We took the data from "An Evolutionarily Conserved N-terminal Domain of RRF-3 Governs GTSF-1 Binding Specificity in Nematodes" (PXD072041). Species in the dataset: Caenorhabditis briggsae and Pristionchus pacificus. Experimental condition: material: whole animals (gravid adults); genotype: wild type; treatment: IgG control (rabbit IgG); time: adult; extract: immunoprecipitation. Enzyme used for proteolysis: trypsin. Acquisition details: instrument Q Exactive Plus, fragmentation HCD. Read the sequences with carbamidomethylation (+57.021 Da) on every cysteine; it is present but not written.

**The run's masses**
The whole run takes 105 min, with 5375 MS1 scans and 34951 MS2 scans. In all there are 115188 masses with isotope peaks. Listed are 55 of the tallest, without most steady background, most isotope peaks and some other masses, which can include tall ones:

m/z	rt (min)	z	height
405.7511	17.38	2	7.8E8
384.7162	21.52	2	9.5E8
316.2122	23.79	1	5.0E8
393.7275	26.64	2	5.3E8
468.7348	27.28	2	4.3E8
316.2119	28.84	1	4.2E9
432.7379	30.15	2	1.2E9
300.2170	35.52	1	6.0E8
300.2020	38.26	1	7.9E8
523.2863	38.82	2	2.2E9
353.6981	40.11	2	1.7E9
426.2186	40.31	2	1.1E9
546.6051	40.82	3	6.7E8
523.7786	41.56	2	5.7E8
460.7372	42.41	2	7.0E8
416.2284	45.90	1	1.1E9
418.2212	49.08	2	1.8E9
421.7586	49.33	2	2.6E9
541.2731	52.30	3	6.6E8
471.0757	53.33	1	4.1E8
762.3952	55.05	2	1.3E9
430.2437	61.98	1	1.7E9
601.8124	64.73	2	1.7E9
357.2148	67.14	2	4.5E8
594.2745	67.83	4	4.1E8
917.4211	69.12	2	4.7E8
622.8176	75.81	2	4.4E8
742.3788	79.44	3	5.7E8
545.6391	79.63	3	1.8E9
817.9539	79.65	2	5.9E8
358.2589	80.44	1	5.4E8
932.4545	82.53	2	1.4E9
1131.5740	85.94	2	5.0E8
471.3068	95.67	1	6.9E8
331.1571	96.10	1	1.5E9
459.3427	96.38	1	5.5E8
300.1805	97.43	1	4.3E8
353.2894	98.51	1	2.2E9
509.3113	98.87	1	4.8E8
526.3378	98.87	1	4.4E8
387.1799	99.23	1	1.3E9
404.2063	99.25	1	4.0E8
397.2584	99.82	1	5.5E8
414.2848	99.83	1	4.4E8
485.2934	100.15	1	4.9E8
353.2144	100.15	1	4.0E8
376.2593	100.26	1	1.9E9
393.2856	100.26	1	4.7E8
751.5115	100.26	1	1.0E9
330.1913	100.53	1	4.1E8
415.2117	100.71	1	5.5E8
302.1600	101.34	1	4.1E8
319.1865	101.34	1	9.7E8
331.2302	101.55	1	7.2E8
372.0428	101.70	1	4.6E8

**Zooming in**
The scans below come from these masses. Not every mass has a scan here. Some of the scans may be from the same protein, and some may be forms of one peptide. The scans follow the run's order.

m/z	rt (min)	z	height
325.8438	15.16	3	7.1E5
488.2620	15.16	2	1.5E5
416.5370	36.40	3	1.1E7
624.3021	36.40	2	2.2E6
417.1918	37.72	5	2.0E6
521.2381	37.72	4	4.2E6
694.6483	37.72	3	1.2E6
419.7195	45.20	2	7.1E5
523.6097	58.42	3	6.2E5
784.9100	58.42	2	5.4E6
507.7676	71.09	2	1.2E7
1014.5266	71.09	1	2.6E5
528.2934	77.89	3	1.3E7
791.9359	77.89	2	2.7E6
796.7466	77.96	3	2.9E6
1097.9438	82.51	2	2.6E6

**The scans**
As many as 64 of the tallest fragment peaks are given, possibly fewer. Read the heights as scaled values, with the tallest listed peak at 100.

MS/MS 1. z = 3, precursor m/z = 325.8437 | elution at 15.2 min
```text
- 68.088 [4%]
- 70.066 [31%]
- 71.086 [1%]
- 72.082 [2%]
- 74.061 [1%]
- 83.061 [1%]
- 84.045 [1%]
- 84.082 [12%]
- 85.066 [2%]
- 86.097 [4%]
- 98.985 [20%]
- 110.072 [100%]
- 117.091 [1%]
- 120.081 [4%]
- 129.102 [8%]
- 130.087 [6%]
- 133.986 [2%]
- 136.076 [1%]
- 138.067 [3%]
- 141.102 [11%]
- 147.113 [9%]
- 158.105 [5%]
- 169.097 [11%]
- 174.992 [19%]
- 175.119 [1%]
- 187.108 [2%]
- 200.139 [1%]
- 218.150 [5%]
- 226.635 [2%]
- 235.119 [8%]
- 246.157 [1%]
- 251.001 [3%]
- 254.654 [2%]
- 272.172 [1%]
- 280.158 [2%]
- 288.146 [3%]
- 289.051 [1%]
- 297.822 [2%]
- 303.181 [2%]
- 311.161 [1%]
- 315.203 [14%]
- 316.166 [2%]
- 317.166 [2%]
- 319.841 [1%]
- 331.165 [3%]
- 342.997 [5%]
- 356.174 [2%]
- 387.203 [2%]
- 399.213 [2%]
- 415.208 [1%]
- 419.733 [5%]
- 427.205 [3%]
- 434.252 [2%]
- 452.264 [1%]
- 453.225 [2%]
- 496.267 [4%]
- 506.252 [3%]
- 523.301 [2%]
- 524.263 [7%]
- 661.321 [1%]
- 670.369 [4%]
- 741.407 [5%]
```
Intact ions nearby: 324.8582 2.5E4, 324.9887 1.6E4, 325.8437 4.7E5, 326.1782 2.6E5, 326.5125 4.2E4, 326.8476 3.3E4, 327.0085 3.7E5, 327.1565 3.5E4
Interpreted peaks:
110.072 immonium H
70.066 immonium P
315.203 y3
84.082 immonium K-NH3
141.102 internal PA-CO
169.097 internal PA
147.113 y1
129.102 y1-H2O
235.119 b2
524.263 b5
130.087 y1-NH3
419.733 y8++
218.150 y2
741.407 y7
158.105 y3++
120.081 immonium F
670.369 y6
496.267 a5
331.165 b6++
506.252 b5-H2O
288.146 b3-H2O
387.203 internal PAFA
523.301 y5
316.166 internal PAF
226.635 y4++
453.225 b4
434.252 y4-H2O
356.174 internal FAH
280.158 y8+++
661.321 b6
319.841 precursor-H2O+++
452.264 y4
200.139 y2-H2O
415.208 b8++
74.061 y1++
First choice: HPAFAHPAK, high
Source protein: Lam-2 (WBGene00276112, A0A2A6CR85, Pristionchus pacificus)

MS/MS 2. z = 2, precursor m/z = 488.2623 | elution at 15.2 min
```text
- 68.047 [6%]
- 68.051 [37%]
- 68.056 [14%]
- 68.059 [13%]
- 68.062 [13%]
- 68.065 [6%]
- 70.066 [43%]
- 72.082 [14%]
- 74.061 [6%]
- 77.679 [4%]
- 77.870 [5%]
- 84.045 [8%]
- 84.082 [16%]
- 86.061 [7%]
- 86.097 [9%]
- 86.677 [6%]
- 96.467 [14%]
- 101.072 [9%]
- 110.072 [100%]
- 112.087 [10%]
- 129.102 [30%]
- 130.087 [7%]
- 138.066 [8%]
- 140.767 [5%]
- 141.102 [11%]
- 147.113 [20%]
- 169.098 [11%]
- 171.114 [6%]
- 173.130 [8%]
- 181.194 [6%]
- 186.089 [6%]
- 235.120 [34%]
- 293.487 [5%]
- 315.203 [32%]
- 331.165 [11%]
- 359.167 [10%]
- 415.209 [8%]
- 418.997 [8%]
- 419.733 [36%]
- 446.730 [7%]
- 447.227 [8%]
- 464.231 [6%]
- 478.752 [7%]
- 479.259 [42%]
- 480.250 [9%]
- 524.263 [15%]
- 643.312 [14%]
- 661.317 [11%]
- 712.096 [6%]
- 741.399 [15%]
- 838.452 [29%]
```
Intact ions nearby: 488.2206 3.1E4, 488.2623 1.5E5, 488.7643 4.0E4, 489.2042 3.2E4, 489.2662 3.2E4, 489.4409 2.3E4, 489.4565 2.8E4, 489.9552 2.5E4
The same neutral mass as scan 1, at another charge and at about the same time. Recurring here: that scan's b5, b6, b6++, b8++, y1, y3, y7 and y8++.
Interpreted peaks:
110.072 immonium H
70.066 immonium P
479.259 precursor-H2O++
419.733 y8++
235.120 b2
315.203 y3
129.102 y1-H2O
838.452 y8
147.113 y1
84.082 immonium K-NH3
524.263 b5
741.399 y7
643.312 b6-H2O
169.098 internal PA
661.317 b6
141.102 internal PA-CO
331.165 b6++
415.209 b8++
130.087 y1-NH3
First choice: HPAFAHPAK, high
Source protein: Lam-2 (WBGene00276112, A0A2A6CR85, Pristionchus pacificus)

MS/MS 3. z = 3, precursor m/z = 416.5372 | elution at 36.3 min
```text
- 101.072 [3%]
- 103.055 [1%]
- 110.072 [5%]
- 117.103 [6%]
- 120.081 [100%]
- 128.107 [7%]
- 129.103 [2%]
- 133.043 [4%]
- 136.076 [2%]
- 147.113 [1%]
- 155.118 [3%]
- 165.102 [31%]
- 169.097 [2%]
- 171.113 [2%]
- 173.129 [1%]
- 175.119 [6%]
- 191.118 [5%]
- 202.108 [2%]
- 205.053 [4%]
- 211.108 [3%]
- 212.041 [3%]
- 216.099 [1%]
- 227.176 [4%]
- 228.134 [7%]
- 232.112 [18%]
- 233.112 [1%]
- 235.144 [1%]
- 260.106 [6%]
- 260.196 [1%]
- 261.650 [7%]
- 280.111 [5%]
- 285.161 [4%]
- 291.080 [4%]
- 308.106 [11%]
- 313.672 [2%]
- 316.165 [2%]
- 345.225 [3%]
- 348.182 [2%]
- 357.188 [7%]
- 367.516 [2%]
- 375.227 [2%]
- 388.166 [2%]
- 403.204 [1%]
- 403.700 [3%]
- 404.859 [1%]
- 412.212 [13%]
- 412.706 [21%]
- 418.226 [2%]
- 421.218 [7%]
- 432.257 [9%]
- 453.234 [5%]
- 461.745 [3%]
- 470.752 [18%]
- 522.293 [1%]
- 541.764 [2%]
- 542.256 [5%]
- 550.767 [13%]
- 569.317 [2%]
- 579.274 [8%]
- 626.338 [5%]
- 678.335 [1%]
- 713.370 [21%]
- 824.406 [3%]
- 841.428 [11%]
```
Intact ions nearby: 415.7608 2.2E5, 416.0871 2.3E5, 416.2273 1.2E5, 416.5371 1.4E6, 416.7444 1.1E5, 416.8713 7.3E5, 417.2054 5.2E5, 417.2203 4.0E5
Interpreted peaks:
120.081 immonium F
713.370 y7
412.706 y8-NH3++
232.112 internal CV-CO
470.752 y9++
550.767 y10++
412.212 y8-H2O++
308.106 b2
841.428 y8
432.257 y4
421.218 y8++
357.188 y7++
228.134 internal VQ
175.119 y1
260.106 internal CV
626.338 y6
110.072 immonium H
542.256 y10-NH3++
280.111 a2
133.043 immonium C(cam)
285.161 y5++
345.225 y3
101.072 immonium Q
461.745 y9-H2O++
824.406 y8-NH3
569.317 y5
388.166 internal CVQ
541.764 y10-H2O++
313.672 y6++
367.516 y10+++
171.113 internal GL
348.182 y7-H2O++
216.099 internal QS
First choice: FCVQSGHSGLR, high
Source protein: Lam-2 (WBGene00276112, A0A2A6CR85, Pristionchus pacificus)

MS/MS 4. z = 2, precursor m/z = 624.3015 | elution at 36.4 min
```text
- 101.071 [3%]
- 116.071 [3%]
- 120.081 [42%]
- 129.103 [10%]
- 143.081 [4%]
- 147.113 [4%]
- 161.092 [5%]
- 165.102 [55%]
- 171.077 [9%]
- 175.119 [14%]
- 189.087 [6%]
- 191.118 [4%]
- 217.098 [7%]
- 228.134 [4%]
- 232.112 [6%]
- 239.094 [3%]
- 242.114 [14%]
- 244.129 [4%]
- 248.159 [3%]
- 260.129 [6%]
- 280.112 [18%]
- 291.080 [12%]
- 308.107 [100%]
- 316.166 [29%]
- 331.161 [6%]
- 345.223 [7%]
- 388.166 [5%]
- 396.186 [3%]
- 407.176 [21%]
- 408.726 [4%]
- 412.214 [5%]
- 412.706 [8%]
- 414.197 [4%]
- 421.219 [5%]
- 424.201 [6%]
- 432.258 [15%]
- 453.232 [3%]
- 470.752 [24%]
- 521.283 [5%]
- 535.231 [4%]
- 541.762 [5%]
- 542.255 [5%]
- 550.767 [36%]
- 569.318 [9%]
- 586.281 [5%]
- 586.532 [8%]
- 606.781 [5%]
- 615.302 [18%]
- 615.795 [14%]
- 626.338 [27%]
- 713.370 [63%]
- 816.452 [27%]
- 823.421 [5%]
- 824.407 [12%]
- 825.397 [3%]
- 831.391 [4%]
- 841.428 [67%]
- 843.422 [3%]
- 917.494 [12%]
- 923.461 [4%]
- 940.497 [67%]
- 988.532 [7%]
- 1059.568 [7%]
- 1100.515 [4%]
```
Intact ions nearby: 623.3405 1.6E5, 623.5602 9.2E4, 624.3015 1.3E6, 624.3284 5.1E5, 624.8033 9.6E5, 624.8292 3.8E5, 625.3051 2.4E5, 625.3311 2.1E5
The same neutral mass as scan 3, in a different charge state and at about the same time. Shared peaks include that scan's y4, y5, y6, y7, y8, y8++, y9++ and y10++.
Interpreted peaks:
308.107 b2
940.497 y9
841.428 y8
713.370 y7
120.081 immonium F
550.767 y10++
626.338 y6
470.752 y9++
407.176 b3
280.112 a2
615.302 precursor-H2O++
432.258 y4
175.119 y1
824.407 y8-NH3
569.318 y5
412.706 y8-NH3++
345.223 y3
542.255 y10-NH3++
412.214 y8-H2O++
388.166 internal CVQ
541.762 y10-H2O++
823.421 y8-H2O
421.219 y8++
228.134 internal VQ
535.231 b4
101.071 immonium Q
First choice: FCVQSGHSGLR, high
Source protein: Lam-2 (WBGene00276112, A0A2A6CR85, Pristionchus pacificus)
Probably mixed in: STAATPTSISSPK, charge 2, m/z 624.33; its peaks: y1 147.113, b2 189.087, b4 331.161, y8 816.452, y9 917.494, y10 988.532, y11 1059.568

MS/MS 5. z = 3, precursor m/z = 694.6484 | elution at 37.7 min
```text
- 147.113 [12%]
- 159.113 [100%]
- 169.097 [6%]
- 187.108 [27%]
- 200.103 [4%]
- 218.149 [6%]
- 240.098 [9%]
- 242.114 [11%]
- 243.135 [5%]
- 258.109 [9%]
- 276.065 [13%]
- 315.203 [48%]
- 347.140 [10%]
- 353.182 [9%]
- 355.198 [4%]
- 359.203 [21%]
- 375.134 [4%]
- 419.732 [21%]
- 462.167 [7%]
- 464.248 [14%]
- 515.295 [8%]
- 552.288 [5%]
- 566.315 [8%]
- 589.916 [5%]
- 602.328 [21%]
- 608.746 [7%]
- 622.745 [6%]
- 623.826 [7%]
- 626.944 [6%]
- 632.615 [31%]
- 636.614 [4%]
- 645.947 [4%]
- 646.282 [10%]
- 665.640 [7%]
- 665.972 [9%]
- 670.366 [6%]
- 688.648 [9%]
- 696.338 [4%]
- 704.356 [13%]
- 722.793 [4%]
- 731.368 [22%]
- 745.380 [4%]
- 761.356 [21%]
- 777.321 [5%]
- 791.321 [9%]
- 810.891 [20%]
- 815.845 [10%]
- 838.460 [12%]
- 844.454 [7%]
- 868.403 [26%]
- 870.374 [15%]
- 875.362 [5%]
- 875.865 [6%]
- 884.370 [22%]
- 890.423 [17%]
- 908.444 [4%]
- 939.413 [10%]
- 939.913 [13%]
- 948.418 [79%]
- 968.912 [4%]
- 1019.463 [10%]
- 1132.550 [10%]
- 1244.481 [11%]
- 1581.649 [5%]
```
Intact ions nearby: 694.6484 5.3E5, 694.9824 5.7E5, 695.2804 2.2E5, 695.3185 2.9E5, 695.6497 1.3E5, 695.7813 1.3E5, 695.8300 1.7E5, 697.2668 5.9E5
Relative to scan 2, this peptide measures about 1106.41 Da heavier. Recurring here: that scan's y1, y3, y8 and y8++. Moved by the same mass, divided by the ion's charge: that scan's b6++ to 884.370 (b15++ here).
Interpreted peaks:
159.113 a2
948.418 y16++
315.203 y3
632.615 y16+++
187.108 b2
868.403 y15++
884.370 b15++
761.356 y13++
419.732 y8++
810.891 y14++
939.913 y16-NH3++
276.065 internal CD
838.460 y8
147.113 y1
1244.481 b10
939.413 y16-H2O++
815.845 b14++
347.140 b3
688.648 precursor-H2O+++
665.972 y17+++ M+1
566.315 y10++
623.826 y11++
462.167 b4
665.640 y17+++
218.149 y2
622.745 b10++
875.865 b15-NH3++
169.097 b2-H2O
670.366 y6
875.362 b15-H2O++
375.134 internal VCD
First choice: SVCDVCDDRHPAFAHPAK, high
Source protein: Lam-2 (WBGene00276112, A0A2A6CR85, Pristionchus pacificus)

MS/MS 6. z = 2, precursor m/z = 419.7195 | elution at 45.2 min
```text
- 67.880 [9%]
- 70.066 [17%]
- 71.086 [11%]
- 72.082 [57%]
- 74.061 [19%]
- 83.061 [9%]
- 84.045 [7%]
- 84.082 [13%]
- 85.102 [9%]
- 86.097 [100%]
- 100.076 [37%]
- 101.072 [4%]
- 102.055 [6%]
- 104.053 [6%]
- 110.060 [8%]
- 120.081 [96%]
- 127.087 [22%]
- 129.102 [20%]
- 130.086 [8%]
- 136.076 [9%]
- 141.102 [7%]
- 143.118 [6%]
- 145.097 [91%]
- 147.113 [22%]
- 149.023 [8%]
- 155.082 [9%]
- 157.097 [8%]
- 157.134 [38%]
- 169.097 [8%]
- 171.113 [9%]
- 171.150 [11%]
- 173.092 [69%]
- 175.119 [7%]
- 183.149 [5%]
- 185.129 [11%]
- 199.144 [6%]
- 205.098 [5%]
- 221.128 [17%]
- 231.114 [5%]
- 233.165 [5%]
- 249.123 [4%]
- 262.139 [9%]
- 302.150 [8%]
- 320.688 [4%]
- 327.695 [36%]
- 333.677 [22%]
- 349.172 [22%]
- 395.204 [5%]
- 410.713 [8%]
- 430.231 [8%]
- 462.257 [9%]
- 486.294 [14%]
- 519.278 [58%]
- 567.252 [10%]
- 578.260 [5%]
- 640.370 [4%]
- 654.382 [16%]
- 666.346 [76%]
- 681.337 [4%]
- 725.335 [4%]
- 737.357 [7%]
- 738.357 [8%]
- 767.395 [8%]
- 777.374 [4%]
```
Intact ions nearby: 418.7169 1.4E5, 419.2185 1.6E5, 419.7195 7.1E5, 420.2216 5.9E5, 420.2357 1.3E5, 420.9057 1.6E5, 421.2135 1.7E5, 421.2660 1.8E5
Interpreted peaks:
86.097 immonium L/I
120.081 immonium F
145.097 a2
666.346 y6
173.092 b2
519.278 y5
349.172 y3
333.677 y6++
147.113 y1
129.102 y1-H2O
74.061 immonium T
221.128 internal TF-CO
84.082 immonium K-NH3
462.257 y4
262.139 y2
171.113 internal GL
155.082 b2-H2O
410.713 precursor-H2O++
130.086 y1-NH3
302.150 b3-H2O
767.395 y7
143.118 internal GL-CO
205.098 internal FG
231.114 internal TF-H2O
249.123 internal TF
First choice: ATFGLSDK, high
Source protein: Lam-2 (WBGene00276112, A0A2A6CR85, Pristionchus pacificus)

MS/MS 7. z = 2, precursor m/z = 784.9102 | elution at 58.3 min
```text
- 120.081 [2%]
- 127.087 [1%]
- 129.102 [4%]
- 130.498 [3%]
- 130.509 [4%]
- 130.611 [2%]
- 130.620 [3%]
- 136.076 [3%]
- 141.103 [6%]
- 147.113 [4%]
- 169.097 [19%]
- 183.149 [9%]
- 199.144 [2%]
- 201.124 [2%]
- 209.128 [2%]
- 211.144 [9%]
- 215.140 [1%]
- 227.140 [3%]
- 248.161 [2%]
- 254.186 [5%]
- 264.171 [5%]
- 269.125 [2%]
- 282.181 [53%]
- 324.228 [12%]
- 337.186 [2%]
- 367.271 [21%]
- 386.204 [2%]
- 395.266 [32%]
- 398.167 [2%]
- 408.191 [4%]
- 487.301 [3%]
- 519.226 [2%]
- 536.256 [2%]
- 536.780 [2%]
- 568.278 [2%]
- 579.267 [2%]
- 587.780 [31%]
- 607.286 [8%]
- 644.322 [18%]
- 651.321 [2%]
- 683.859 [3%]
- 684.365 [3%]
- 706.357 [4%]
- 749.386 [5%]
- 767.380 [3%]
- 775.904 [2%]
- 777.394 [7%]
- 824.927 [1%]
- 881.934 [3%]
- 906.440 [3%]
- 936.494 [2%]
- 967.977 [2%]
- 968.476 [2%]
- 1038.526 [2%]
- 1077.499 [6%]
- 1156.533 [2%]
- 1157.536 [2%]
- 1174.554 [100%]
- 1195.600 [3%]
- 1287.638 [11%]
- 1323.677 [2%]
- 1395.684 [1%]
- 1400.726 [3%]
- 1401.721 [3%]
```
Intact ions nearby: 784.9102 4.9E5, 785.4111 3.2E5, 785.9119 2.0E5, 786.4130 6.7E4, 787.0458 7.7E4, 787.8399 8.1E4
Interpreted peaks:
1174.554 y11
282.181 b3
395.266 b4
587.780 y11++
367.271 a4
169.097 b2
644.322 y12++
324.228 internal PIL
1287.638 y12
211.144 internal PI
183.149 internal PI-CO
607.286 y5
777.394 y7
1077.499 y10
141.103 a2
254.186 a3
749.386 y14++
264.171 b3-H2O
706.357 y6
408.191 y3
129.102 y1-H2O
147.113 y1
906.440 y8
1401.721 y13 M+1
1400.726 y13
536.256 y4
248.161 y2
775.904 precursor-H2O++
1157.536 y11-NH3
579.267 y11-NH3++
269.125 internal PGN
398.167 internal PGNE
1156.533 y11-H2O
519.226 y4-NH3
First choice: APILPGNEAVAQCTK, high
Source protein: Lam-2 (WBGene00276112, A0A2A6CR85, Pristionchus pacificus)

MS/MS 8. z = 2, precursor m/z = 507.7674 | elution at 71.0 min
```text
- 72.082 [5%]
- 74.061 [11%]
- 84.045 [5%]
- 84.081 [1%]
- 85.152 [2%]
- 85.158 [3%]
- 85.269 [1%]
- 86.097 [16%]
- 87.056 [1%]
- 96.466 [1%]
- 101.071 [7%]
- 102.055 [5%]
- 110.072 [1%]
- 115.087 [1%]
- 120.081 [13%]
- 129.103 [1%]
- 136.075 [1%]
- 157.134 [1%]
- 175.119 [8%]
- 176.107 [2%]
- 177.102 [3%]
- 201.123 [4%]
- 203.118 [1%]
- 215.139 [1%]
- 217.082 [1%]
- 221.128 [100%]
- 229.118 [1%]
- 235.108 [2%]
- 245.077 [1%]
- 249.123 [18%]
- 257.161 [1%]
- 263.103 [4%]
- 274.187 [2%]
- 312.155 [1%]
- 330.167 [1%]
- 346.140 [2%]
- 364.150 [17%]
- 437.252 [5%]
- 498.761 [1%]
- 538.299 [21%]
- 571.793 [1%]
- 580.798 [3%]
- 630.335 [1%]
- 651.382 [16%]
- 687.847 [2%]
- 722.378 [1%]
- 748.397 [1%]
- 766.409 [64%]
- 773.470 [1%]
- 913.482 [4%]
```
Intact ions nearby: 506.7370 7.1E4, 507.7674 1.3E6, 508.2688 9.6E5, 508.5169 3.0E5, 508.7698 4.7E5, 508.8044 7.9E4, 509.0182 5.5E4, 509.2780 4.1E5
Interpreted peaks:
221.128 a2
766.409 y6
538.299 y4
249.123 b2
364.150 b3
86.097 immonium L/I
651.382 y5
120.081 immonium F
74.061 a1
175.119 y1
72.082 immonium V
437.252 y3
201.123 internal DI-CO
913.482 y7
263.103 internal FD
346.140 b3-H2O
235.108 internal FD-CO
274.187 y2
136.075 immonium Y
229.118 internal DI
748.397 y6-H2O
330.167 internal DIT
498.761 precursor-H2O++
257.161 y2-NH3
215.139 internal IT
312.155 internal DIT-H2O
First choice: TFDITYVR, high
Source protein: Lam-2 (WBGene00276112, A0A2A6CR85, Pristionchus pacificus)

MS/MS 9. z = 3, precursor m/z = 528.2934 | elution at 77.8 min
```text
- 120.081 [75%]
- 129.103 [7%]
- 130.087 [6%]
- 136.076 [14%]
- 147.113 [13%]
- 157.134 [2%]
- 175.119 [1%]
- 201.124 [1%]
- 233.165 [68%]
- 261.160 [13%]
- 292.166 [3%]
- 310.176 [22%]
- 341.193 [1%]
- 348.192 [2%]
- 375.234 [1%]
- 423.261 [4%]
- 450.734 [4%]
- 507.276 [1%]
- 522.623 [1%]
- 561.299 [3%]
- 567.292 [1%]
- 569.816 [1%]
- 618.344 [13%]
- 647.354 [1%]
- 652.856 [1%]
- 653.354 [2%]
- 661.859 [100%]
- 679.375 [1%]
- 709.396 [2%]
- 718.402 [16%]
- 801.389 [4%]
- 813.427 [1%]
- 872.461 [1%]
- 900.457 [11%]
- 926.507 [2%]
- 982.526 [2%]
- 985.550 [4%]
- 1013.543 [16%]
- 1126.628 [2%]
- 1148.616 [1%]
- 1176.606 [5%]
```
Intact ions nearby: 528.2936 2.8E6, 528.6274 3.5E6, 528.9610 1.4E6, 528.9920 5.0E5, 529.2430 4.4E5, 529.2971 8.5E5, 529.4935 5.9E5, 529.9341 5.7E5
Interpreted peaks:
661.859 y11++
120.081 immonium F
233.165 a2
310.176 y2
718.402 y12++
136.076 immonium Y
618.344 y10++
261.160 b2
147.113 y1
129.103 y1-H2O
130.087 y1-NH3
423.261 y3
292.166 y2-H2O
561.299 y9-NH3++
653.354 y11-H2O++ M+1
709.396 y12-H2O++
348.192 b3
982.526 y8
652.856 y11-H2O++
569.816 y9++
341.193 b6-NH3++
201.124 internal IS
567.292 internal PRPES
First choice: FISPRPESFVIYK, high
Source protein: Lam-2 (WBGene00276112, A0A2A6CR85, Pristionchus pacificus)

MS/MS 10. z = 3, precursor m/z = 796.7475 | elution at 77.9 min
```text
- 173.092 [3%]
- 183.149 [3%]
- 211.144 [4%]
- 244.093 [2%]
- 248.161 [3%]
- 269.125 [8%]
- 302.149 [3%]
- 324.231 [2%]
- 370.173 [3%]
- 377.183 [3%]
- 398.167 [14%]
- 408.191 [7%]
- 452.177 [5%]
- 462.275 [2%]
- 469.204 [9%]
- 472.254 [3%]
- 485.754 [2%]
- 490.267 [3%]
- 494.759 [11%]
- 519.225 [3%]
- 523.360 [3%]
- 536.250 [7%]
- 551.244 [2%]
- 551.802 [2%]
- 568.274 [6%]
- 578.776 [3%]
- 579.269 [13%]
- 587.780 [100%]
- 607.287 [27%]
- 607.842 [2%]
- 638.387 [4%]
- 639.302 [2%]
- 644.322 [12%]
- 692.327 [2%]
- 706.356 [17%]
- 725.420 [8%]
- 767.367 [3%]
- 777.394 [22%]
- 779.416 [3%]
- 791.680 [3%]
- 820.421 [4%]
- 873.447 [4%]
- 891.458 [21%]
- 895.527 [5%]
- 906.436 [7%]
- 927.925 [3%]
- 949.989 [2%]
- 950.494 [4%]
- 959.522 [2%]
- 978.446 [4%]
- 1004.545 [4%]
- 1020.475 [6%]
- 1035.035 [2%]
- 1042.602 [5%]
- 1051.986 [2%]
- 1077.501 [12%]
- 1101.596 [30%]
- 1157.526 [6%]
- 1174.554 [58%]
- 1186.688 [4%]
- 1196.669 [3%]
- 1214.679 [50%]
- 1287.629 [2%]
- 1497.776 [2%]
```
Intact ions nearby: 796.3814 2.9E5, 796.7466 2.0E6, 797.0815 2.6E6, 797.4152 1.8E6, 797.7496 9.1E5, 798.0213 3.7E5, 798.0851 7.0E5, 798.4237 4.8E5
Relative to scan 7, the neutral mass is about 819.41 Da heavier. Shared peaks include that scan's y6, y7, y8, y10, y11, y11++, y12 and y12++. Moved by the same mass: that scan's b3 to 1101.596 (b11 here), b4 to 1214.679 (b12 here).
Interpreted peaks:
587.780 y11++
1174.554 y11
1214.679 b12
1101.596 b11
607.287 y5
777.394 y7
891.458 b9
706.356 y6
398.167 internal PGNE
579.269 y11-NH3++
1077.501 y10
644.322 y12++
494.759 b10++
469.204 internal PGNEA
269.125 internal PGN
906.436 y8
408.191 y3
536.250 y4
1020.475 y9
568.274 internal PGNEAV
1157.526 y11-NH3
1186.688 a12
873.447 b9-H2O
820.421 b8
211.144 internal PI
950.494 y18++ M+1
1196.669 b12-H2O
490.267 b5
578.776 y11-H2O++
183.149 internal PI-CO
377.183 b4
302.149 b3-H2O
519.225 y4-NH3
173.092 b2
248.161 y2
472.254 b5-H2O
324.231 internal PIL
462.275 a5
485.754 b10-H2O++
692.327 b7
1287.629 y12
1497.776 y14
949.989 y18++
607.842 b12++
244.093 internal NE
1035.035 y20++
First choice: ATFGLSDKAPILPGNEAVAQCTK, high
Source protein: Lam-2 (WBGene00276112, A0A2A6CR85, Pristionchus pacificus)

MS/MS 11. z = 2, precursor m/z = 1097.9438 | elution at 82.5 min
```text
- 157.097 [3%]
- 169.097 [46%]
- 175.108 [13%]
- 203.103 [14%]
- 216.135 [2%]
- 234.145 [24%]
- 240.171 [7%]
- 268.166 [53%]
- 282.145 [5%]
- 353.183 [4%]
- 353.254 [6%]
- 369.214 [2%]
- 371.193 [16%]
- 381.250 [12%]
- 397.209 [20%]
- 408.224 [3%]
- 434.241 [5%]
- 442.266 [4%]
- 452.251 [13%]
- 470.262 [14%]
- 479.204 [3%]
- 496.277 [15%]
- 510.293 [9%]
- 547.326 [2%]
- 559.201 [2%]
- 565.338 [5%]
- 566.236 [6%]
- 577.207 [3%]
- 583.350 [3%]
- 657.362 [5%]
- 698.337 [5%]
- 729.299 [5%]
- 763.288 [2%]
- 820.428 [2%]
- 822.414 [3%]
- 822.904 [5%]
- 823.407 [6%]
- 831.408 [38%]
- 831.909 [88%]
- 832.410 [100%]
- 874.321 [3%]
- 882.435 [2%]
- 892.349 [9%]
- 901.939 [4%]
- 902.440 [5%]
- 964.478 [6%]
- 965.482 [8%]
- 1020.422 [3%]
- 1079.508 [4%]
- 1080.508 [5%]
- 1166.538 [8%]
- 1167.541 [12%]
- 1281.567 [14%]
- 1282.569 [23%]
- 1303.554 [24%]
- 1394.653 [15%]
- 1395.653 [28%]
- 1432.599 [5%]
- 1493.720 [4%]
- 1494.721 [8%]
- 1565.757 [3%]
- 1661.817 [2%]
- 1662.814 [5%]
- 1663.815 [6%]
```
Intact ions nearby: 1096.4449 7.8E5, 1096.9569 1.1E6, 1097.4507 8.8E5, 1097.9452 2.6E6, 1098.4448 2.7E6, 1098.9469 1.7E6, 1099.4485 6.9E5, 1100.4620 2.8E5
Interpreted peaks:
1303.554 y10
566.236 y5
729.299 y6
1432.599 y11
577.207 b6
874.321 b8-H2O
1020.422 y8
479.204 y4
559.201 b6-H2O
763.288 b7
First choice: TSADSDWEPWQYYSGSCR, fairly high
Source protein: Lam-2 (WBGene00276112, A0A2A6CR85, Pristionchus pacificus)

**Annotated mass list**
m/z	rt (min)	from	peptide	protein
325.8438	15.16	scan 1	HPAFAHPAK	Lam-2 (A0A2A6CR85)
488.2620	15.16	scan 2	HPAFAHPAK	Lam-2 (A0A2A6CR85)
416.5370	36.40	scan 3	FCVQSGHSGLR	Lam-2 (A0A2A6CR85)
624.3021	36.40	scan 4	FCVQSGHSGLR	Lam-2 (A0A2A6CR85)
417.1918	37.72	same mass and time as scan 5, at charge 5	SVCDVCDDRHPAFAHPAK	Lam-2 (A0A2A6CR85)
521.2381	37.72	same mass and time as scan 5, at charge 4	SVCDVCDDRHPAFAHPAK	Lam-2 (A0A2A6CR85)
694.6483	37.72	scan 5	SVCDVCDDRHPAFAHPAK	Lam-2 (A0A2A6CR85)
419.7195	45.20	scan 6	ATFGLSDK	Lam-2 (A0A2A6CR85)
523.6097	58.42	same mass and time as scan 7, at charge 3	APILPGNEAVAQCTK	Lam-2 (A0A2A6CR85)
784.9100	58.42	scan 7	APILPGNEAVAQCTK	Lam-2 (A0A2A6CR85)
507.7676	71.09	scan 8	TFDITYVR	Lam-2 (A0A2A6CR85)
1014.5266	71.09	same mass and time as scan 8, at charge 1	TFDITYVR	Lam-2 (A0A2A6CR85)
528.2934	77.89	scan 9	FISPRPESFVIYK	Lam-2 (A0A2A6CR85)
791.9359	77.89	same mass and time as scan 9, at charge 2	FISPRPESFVIYK	Lam-2 (A0A2A6CR85)
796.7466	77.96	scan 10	ATFGLSDKAPILPGNEAVAQCTK	Lam-2 (A0A2A6CR85)
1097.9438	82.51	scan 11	TSADSDWEPWQYYSGSCR	Lam-2 (A0A2A6CR85)

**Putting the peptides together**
- Scans 1, 2, 3, 4, 5, 6, 7, 8, 9, 10 and 11: 9 peptides of Lam-2 (WBGene00276112, A0A2A6CR85, Pristionchus pacificus). These scans cover residues 80-108, 146-153, 156-168 and 170-210 of its 1614 residues.